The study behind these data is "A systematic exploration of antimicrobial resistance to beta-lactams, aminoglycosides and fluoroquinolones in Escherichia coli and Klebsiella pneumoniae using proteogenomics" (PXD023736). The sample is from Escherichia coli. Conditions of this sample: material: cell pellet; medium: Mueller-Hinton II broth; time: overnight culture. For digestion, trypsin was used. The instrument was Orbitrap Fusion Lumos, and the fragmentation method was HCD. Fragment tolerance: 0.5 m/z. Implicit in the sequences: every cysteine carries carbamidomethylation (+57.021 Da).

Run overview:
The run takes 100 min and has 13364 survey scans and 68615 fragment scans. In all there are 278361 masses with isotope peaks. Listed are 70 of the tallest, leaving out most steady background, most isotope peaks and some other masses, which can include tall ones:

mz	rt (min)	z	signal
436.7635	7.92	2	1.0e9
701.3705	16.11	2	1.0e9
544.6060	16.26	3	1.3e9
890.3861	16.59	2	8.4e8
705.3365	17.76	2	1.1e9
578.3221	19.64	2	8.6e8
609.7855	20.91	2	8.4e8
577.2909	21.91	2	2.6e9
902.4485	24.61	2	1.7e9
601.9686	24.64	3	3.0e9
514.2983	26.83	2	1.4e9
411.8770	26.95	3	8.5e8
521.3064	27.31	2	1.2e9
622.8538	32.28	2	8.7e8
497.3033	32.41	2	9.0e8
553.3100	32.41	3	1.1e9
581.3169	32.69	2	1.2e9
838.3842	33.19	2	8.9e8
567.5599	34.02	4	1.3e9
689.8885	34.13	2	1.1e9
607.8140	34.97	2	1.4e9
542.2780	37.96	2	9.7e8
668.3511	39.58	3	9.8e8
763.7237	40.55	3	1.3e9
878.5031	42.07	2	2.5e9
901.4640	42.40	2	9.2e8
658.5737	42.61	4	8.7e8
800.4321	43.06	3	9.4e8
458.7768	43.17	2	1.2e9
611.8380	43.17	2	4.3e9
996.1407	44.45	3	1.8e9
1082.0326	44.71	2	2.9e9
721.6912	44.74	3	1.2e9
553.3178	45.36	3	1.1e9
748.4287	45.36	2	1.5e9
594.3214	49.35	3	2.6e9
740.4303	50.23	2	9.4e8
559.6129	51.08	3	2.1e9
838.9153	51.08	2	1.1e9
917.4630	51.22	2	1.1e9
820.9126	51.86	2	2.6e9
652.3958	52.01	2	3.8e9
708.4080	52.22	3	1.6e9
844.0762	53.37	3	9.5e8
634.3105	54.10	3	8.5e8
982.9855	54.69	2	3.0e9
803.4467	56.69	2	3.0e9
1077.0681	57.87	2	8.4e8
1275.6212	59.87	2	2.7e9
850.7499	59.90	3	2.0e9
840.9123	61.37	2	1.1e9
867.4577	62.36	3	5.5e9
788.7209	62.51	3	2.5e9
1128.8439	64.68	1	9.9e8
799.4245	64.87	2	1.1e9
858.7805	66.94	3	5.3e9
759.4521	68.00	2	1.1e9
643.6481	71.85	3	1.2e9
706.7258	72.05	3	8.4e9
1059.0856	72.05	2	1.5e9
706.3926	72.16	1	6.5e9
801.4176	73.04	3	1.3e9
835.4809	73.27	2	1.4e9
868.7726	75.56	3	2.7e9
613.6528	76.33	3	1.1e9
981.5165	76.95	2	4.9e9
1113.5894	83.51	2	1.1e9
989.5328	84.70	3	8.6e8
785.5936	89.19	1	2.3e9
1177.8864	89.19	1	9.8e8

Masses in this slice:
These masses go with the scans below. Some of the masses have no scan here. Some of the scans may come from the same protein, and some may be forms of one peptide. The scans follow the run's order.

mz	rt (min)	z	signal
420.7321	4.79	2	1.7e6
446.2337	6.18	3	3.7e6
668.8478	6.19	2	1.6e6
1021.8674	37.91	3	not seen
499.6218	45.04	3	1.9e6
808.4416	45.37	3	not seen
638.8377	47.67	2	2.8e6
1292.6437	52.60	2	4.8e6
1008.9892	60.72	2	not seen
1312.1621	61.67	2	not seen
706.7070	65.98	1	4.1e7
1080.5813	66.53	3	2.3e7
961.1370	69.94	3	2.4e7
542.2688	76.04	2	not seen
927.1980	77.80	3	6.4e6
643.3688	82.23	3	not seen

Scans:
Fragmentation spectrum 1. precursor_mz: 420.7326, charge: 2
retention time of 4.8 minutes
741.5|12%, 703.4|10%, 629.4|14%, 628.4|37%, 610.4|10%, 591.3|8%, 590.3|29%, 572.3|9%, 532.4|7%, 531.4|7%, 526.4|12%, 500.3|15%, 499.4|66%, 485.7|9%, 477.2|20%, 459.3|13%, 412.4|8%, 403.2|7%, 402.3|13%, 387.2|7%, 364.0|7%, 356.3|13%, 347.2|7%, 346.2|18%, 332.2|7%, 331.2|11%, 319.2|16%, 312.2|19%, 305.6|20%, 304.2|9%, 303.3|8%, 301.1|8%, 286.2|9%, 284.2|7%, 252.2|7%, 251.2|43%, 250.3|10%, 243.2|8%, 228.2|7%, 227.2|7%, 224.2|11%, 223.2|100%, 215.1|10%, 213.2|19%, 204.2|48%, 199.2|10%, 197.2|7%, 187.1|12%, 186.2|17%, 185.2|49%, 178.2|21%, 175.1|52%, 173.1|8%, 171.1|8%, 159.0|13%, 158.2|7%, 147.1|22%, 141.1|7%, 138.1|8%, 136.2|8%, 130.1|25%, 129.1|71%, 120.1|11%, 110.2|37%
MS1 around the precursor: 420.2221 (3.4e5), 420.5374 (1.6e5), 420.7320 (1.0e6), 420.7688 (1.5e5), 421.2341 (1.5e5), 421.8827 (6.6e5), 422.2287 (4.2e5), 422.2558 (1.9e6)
Identified fragments: y1 = 147.1, y2 = 204.2, y3 = 319.2, y5 = 477.2, y6 = 590.3, y7 = 703.4, b2 = 251.2, y1-H2O = 129.1, y3-H2O = 301.1, y6-H2O = 572.3, b3-H2O = 346.2, a2 = 223.2, y6 iso1 = 591.3
Peptide candidates: {"HILGTDGK": 0.99}
Protein: Alpha-2-macroglobulin (yfhM, P76578)

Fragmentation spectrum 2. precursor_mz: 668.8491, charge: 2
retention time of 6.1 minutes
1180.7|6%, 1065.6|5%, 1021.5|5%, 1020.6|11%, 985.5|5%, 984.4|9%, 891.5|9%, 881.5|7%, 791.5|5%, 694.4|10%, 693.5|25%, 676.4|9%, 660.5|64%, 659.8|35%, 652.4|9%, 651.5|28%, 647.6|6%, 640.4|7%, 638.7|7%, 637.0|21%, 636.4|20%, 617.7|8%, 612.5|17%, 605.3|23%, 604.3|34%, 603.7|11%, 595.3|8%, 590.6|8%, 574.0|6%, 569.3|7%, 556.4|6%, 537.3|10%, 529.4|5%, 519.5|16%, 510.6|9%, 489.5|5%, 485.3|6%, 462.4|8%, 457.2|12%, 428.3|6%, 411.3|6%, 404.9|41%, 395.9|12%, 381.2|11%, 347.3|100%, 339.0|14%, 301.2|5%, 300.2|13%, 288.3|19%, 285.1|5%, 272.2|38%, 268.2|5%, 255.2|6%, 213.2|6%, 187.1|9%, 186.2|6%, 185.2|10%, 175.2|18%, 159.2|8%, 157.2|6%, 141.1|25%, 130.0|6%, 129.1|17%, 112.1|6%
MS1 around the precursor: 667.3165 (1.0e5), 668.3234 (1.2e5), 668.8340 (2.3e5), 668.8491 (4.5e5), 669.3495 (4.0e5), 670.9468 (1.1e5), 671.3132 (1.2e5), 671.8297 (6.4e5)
Identified fragments: y1 = 175.2, y3 = 428.3, y4 = 556.4, y5 = 693.5, y5++ = 347.3, y6++ = 404.9, y7++ = 462.4, y8++ = 519.5, y9++ = 612.5, b2 = 300.2, b4 = 529.4, b8 = 1065.6, y1-H2O = 157.2, y2-NH3 = 255.2, y3-NH3 = 411.3, y5-NH3 = 676.4, y6-NH3 = 791.5, y8-NH3 = 1020.6, b7-H2O = 891.5, a7 = 881.5, y2 or a2 = 272.2, p-H2O++ = 659.8, immonium W = 159.2, y5 iso1 = 694.4, y8-NH3 iso1 = 1021.5
Peptide candidates: {"LWNDDHKRPR": 0.99}
Protein: Methylglyoxal reductase DkgA (dkgA, Q46857)

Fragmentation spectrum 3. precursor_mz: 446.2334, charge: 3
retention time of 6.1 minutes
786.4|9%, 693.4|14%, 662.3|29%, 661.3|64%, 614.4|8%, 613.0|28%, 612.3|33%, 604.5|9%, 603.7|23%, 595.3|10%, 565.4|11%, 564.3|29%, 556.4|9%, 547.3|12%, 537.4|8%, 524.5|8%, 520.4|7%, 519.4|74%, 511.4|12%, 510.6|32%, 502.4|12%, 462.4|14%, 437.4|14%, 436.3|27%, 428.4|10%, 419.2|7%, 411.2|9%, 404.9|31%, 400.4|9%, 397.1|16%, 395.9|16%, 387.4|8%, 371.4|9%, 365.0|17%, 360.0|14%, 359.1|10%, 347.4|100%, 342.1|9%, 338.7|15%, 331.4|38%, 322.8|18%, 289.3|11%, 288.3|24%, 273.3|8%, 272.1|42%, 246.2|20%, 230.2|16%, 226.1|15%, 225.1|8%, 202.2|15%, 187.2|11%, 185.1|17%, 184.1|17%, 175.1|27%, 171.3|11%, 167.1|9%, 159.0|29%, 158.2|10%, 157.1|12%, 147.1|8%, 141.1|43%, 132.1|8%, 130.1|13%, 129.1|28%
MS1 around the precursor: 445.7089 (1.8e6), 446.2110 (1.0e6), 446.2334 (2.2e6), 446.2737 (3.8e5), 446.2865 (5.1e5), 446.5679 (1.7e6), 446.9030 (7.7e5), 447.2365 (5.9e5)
Same neutral mass as scan 2, at another charge and at about the same time. Recurring here: scan 2's y3, y4, y5, y5++, y6++, y7++, y8++ and y9++.
Identified fragments: y1 = 175.1, y2 = 272.1, y3 = 428.4, y4 = 556.4, y5 = 693.4, y5++ = 347.4, y6++ = 404.9, y7++ = 462.4, y8++ = 519.4, y9++ = 612.3, b5++ = 322.8, y1-H2O = 157.1, y3-NH3 = 411.2, immonium W = 159.0
Peptide candidates: {"LWNDDHKRPR": 0.99}
Protein: Methylglyoxal reductase DkgA (dkgA, Q46857)

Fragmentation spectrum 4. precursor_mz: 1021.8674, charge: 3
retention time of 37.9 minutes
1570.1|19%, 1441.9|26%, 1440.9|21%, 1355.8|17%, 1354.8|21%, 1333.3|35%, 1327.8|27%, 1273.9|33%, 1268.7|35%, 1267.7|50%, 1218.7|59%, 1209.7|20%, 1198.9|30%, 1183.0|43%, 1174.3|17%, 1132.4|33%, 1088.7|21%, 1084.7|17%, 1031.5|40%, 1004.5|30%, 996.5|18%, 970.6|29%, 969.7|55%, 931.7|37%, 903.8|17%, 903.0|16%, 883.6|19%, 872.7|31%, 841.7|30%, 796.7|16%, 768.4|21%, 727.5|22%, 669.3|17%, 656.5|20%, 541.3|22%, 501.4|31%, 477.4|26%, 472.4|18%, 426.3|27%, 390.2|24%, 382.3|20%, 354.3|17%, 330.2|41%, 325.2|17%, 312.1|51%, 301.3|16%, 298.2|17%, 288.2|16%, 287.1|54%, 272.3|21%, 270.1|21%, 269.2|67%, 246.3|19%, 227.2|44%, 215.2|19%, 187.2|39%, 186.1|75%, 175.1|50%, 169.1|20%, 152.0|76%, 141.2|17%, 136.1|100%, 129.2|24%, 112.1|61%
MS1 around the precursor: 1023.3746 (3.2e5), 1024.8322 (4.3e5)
Identified fragments: y1 = 175.1, y2 = 246.3, y4 = 472.4, y6 = 656.5, y7 = 727.5, y8 = 841.7, y9 = 969.7, y10 = 1084.7, y11 = 1198.9, y12 = 1327.8, y13 = 1440.9, y16++ = 903.0, y17++ = 931.7, y19++ = 1031.5, y20++ = 1088.7, y21++ = 1132.4, y22++ = 1183.0, b2 = 186.1, b3 = 287.1, b5 = 501.4, b2-NH3 = 169.1, b3-H2O = 269.2, b4-H2O = 382.3, y9 iso1 = 970.6
Peptide candidates: {"GQTLTQATSDAQGHVQLENDKNAALLLAR": 0.99}
Protein: Alpha-2-macroglobulin (yfhM, P76578)

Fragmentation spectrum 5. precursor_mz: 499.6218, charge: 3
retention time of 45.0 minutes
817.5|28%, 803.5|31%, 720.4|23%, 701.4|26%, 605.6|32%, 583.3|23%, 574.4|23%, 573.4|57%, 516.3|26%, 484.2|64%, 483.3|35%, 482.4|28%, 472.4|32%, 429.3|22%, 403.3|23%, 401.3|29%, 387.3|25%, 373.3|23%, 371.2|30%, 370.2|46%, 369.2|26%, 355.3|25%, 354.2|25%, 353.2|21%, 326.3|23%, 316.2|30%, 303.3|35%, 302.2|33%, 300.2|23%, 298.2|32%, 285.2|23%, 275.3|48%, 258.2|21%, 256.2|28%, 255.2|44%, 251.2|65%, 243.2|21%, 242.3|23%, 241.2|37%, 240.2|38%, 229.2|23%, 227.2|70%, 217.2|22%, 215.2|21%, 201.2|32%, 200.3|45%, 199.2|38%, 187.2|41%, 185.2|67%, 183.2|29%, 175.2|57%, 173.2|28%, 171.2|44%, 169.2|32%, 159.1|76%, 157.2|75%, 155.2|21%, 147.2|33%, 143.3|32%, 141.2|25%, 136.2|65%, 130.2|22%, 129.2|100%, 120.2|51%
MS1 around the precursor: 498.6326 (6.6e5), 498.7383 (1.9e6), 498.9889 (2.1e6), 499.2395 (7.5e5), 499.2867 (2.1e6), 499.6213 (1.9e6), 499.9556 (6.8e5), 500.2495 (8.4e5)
Identified fragments: none
Peptide candidates: unknown

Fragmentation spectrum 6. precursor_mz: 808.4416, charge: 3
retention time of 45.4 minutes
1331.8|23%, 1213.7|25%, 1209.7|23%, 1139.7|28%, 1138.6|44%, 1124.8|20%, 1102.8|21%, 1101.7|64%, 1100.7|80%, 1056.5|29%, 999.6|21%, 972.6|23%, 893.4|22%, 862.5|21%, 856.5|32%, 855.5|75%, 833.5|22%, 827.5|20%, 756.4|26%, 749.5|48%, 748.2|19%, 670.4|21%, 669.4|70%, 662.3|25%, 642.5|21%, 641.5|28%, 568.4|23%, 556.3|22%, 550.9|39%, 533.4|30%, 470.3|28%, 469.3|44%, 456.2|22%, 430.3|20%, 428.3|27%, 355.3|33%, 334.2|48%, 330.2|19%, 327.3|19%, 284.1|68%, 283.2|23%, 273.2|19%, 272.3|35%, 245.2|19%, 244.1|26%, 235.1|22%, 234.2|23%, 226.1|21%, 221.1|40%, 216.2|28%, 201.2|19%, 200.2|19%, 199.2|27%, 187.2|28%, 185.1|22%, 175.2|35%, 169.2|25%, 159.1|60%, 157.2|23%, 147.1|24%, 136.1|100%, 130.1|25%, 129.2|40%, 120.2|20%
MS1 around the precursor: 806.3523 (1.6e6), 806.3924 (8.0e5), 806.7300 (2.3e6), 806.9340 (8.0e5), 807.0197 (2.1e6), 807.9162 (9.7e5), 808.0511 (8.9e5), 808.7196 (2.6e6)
Identified fragments: y1 = 147.1, y2 = 234.2, y7 = 833.5, y10 = 1100.7, y10++ = 550.9, y11 = 1213.7, y21+++ = 756.4, b5 = 556.3, b6 = 669.4, b7 = 855.5, b7++ = 428.3, b11 = 1209.7, b12++ = 662.3, y2-H2O = 216.2, y21-H2O++ = 1124.8, a1 = 129.2, a7 = 827.5, b10 or b21++ = 1138.6, immonium F = 120.2, immonium W = 159.1, b6 iso1 = 670.4, b7 iso1 = 856.5, y10 iso1 = 1101.7
Peptide candidates: {"RAEQAIWPADALPGIRPQFASK at M+1": 0.90}
Protein: Alpha-2-macroglobulin (yfhM, P76578)

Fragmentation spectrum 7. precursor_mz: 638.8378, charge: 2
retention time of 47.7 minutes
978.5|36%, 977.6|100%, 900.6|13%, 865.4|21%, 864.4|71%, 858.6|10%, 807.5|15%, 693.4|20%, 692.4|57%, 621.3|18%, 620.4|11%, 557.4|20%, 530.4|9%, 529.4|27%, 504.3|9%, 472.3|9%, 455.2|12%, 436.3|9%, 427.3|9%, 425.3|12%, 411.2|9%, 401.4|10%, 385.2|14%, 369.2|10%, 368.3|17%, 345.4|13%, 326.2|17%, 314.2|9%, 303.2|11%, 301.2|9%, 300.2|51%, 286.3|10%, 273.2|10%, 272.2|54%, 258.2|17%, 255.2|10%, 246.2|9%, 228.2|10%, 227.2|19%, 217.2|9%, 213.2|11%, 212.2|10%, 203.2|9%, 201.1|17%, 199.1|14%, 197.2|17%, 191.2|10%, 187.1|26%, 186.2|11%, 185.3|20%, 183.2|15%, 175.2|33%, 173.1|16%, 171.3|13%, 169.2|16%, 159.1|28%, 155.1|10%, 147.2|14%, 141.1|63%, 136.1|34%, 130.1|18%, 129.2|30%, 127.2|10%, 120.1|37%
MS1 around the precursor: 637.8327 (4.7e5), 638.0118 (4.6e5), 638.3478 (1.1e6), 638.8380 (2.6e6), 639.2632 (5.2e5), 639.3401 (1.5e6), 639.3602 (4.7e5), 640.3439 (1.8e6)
Identified fragments: y1 = 175.2, y4 = 472.3, y5 = 529.4, y6 = 692.4, y7 = 807.5, y8 = 864.4, y9 = 977.6, b2 = 300.2, y3-NH3 = 368.3, a2 = 272.2, a5 = 557.4, y3 or a3 = 385.2, immonium Y = 136.1, immonium W = 159.1, y5 iso1 = 530.4, y6 iso1 = 693.4, y8 iso1 = 865.4, y9 iso1 = 978.5
Peptide candidates: {"IWLGDYGSPLR": 0.98}
Protein: a variant or close relative of Alpha-2-macroglobulin (yfhM, P76578)

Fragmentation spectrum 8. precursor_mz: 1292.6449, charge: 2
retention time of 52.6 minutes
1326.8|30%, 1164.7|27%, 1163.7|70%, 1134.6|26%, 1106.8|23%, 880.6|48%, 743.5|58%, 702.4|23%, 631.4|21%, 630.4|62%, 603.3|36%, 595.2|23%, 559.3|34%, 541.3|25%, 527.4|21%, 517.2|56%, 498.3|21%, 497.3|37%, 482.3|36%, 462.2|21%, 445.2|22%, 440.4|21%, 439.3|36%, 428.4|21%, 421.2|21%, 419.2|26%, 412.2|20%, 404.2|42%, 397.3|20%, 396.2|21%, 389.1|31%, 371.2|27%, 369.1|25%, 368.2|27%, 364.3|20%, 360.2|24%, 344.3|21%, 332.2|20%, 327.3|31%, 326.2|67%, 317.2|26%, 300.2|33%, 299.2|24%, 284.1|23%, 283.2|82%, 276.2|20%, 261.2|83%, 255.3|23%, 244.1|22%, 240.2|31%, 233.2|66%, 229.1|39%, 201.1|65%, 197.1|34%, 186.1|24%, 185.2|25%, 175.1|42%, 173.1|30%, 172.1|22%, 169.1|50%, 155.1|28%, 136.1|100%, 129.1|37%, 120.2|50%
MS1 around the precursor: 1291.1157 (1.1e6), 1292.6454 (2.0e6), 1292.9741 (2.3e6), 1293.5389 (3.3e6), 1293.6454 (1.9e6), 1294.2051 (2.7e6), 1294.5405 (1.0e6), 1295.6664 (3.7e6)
Identified fragments: y1 = 175.1, y2 = 276.2, y3 = 404.2, y4 = 517.2, y5 = 630.4, y6 = 743.5, y7 = 880.6, y9 = 1106.8, y10 = 1163.7, y11 = 1326.8, b2 = 229.1, b3 = 300.2, b4 = 428.4, a2 = 201.1, immonium Y = 136.1, y5 iso1 = 631.4, y10 iso1 = 1164.7
Peptide candidates: {"DLAQCVEISNQYGPEHLIIQTR": 0.99}
Protein: Histidinol dehydrogenase (hisD, Q8X8T3)

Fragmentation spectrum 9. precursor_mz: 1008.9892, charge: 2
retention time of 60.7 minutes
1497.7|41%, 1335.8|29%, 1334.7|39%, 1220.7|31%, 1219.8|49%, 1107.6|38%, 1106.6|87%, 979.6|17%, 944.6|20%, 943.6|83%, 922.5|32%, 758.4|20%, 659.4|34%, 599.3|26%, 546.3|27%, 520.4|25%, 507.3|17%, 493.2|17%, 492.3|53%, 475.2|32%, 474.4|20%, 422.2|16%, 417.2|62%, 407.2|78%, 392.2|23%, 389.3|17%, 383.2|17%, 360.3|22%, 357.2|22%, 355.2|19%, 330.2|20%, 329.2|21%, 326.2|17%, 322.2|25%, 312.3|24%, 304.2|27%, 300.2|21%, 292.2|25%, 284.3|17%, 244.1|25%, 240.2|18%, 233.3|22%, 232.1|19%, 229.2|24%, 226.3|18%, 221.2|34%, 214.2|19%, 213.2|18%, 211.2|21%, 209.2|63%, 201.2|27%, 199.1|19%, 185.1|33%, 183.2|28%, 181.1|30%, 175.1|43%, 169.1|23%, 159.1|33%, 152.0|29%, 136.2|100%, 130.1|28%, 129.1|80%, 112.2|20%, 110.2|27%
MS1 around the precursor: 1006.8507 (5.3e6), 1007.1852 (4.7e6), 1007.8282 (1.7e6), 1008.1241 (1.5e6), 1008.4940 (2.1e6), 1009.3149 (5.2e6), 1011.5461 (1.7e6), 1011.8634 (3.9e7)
Identified fragments: y1 = 175.1, y2 = 232.1, y3 = 360.3, y4 = 417.2, y5 = 546.3, y6 = 659.4, y7 = 758.4, y9 = 943.6, y10 = 1106.6, y11 = 1219.8, y12 = 1334.7, y13 = 1497.7, b2 = 221.2, b3 = 292.2, b4 = 407.2, b5 = 520.4, y2-H2O = 214.2, b4-H2O = 389.3, a5 = 492.3, y9 iso1 = 944.6, y10 iso1 = 1107.6, y11 iso1 = 1220.7, y12 iso1 = 1335.8
Peptide candidates: {"YGADIYDIYGQVIEGQGR": 0.99}
Protein: Alpha-2-macroglobulin (yfhM, P76578)

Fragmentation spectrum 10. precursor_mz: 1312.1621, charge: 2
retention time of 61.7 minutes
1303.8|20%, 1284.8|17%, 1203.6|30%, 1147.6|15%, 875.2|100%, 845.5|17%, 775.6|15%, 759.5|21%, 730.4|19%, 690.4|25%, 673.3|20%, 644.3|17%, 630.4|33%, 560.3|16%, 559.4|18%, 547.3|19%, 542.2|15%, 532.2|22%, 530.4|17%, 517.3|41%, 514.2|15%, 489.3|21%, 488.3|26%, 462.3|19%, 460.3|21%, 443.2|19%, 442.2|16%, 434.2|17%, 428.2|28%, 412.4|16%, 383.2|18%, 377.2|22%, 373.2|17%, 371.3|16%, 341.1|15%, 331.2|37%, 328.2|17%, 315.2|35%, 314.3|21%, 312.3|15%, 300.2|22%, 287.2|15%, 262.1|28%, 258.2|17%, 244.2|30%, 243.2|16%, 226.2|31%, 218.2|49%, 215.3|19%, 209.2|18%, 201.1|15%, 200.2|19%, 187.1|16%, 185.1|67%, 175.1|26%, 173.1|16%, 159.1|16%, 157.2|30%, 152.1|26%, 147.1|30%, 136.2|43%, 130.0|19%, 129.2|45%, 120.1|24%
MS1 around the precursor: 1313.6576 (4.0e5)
Identified fragments: y1 = 147.1, y2 = 218.2, y3 = 331.2, y4 = 460.3, y5 = 517.3, y6 = 630.4, y7 = 759.5, b2 = 185.1, b3 = 314.3, b4 = 428.2, b6 = 690.4, b20++ = 1203.6, y1-H2O = 129.2, y2-H2O = 200.2, y4-NH3 = 443.2, b6-NH3 = 673.3, a2 = 157.2, a5 = 547.3, immonium F = 120.1, immonium W = 159.1
Peptide candidates: {"IAENFDVWDFRLDKDELGEIAK": 0.99}
Protein: Methylglyoxal reductase DkgA (dkgA, Q46857)

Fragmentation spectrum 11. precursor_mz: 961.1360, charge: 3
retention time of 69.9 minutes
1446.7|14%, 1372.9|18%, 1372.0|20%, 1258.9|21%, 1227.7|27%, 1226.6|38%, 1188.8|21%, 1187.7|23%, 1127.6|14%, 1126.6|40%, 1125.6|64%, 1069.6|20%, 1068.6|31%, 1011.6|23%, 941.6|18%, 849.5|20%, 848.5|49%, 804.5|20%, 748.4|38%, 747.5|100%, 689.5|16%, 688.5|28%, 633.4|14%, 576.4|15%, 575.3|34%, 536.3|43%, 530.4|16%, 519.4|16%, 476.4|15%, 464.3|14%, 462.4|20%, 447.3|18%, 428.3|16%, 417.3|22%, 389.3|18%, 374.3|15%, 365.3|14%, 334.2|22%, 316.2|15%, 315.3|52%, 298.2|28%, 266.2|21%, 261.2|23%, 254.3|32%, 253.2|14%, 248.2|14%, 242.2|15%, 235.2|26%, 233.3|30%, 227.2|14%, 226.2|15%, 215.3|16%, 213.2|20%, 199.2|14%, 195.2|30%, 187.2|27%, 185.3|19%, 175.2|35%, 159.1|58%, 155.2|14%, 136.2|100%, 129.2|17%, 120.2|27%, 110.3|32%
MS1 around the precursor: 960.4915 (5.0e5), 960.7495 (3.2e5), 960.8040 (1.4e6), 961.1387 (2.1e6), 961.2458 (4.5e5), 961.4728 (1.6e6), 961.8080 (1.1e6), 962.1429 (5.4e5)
Identified fragments: none
Peptide candidates: unassigned

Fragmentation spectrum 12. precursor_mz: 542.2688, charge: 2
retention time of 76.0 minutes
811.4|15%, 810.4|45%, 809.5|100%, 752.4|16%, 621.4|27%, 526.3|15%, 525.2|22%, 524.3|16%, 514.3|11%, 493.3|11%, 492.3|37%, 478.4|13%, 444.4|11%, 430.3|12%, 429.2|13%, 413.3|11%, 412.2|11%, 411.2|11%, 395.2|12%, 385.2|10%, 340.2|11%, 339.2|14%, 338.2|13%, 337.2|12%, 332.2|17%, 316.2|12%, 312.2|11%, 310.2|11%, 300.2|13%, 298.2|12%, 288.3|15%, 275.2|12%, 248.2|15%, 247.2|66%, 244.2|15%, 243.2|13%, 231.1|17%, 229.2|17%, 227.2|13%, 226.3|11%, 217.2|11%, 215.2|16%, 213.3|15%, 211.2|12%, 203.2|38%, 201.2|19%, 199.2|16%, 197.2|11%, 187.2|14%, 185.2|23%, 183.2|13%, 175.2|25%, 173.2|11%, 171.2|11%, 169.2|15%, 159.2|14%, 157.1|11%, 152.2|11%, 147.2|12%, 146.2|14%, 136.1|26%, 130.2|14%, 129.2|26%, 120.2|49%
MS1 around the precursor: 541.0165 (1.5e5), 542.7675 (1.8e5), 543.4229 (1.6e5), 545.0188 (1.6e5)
Identified fragments: none
Peptide candidates: not identified

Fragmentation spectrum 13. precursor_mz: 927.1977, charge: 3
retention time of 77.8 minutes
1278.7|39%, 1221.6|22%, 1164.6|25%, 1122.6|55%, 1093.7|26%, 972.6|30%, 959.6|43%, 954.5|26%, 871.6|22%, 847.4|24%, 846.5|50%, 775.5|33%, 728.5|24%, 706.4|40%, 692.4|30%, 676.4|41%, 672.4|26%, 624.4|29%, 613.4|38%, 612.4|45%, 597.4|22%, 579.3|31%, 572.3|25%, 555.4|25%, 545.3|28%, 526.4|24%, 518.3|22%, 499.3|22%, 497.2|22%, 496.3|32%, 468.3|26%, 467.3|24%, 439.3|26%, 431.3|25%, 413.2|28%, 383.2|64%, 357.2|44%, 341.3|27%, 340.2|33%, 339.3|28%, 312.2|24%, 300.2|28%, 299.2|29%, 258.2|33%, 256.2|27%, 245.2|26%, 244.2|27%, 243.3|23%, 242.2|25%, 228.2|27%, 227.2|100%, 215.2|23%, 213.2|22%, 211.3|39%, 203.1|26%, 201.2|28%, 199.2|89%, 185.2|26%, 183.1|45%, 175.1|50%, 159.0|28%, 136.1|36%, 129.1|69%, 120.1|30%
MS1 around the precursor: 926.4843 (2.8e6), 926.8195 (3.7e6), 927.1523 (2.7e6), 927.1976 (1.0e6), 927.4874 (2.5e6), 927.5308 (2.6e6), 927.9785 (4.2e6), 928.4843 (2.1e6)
Identified fragments: y1 = 175.1, y4 = 431.3, y5 = 545.3, y6 = 676.4, y7 = 775.5, y8 = 846.5, y9 = 959.6, y10 = 1122.6, y11 = 1221.6, y12 = 1278.7, y18++ = 972.6, b2 = 227.2, b3 = 340.2, y2-NH3 = 215.2, y4-H2O = 413.2, b13-H2O++ = 706.4, a2 = 199.2, a3 = 312.2, immonium Y = 136.1, y8 iso1 = 847.4
Peptide candidates: {"LLLPLGDIKPLQQAGVYLAVMNQAGR at M+1": 0.98}
Protein: Alpha-2-macroglobulin (yfhM, P76578)

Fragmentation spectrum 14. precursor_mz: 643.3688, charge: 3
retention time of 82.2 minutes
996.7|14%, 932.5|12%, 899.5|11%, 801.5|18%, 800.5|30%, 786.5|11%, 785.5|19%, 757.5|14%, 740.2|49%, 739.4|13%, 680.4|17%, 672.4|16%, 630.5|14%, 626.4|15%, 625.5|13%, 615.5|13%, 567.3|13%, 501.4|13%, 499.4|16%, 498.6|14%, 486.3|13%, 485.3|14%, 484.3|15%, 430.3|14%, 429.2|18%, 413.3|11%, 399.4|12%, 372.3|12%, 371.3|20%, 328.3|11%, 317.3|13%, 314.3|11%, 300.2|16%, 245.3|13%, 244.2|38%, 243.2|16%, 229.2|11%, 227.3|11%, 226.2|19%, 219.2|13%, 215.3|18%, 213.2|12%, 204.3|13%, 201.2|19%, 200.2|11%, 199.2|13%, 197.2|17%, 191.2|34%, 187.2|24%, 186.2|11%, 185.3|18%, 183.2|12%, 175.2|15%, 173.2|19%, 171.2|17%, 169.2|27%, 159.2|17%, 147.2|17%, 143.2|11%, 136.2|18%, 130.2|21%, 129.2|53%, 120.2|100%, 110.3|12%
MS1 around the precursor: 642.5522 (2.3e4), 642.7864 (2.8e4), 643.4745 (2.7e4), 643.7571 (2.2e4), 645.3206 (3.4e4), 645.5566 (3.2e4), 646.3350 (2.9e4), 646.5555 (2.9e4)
Identified fragments: y1 = 147.2, y2 = 204.3, y3 = 317.3, y5 = 501.4, y6 = 630.5, y8 = 800.5, y9 = 899.5, y10 = 996.7, b2 = 244.2, b5 = 672.4, b6 = 785.5, b7 = 932.5, y1-H2O = 129.2, b2-H2O = 226.2, b3++ or y2-NH3 = 187.2, immonium F = 120.2, immonium W = 159.2, b6 iso1 = 786.5, y8 iso1 = 801.5
Peptide candidates: {"DKELWLFPVGIEALIGK": 0.99}
Protein: Ribosomal RNA small subunit methyltransferase F (rsmF, P76273)

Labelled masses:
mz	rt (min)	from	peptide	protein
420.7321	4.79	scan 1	HILGTDGK	yfhM
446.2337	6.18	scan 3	LWNDDHKRPR	dkgA
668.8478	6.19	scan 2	LWNDDHKRPR	dkgA
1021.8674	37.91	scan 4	GQTLTQATSDAQGHVQLENDKNAALLLAR	yfhM
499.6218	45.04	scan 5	unlabelled	-
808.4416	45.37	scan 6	RAEQAIWPADALPGIRPQFASK at M+1	yfhM
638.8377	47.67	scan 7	IWLGDYGSPLR	a variant or close relative of yfhM
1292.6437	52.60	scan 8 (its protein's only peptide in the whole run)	DLAQCVEISNQYGPEHLIIQTR	hisD (rests on one peptide)
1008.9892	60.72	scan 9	YGADIYDIYGQVIEGQGR	yfhM
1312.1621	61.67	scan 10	IAENFDVWDFRLDKDELGEIAK	dkgA
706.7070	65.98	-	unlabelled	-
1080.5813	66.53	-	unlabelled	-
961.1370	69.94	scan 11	unlabelled	-
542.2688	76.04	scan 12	unlabelled	-
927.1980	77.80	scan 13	LLLPLGDIKPLQQAGVYLAVMNQAGR at M+1	yfhM
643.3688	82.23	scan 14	DKELWLFPVGIEALIGK	rsmF

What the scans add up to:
- Scans 1, 4, 6, 7, 9 and 13: 6 peptides of Alpha-2-macroglobulin (yfhM, P76578) or of its close relatives.
- Scans 2, 3 and 10: 2 peptides of Methylglyoxal reductase DkgA (dkgA, Q46857). These scans cover residues 77-86 and 238-259 of its 275 residues.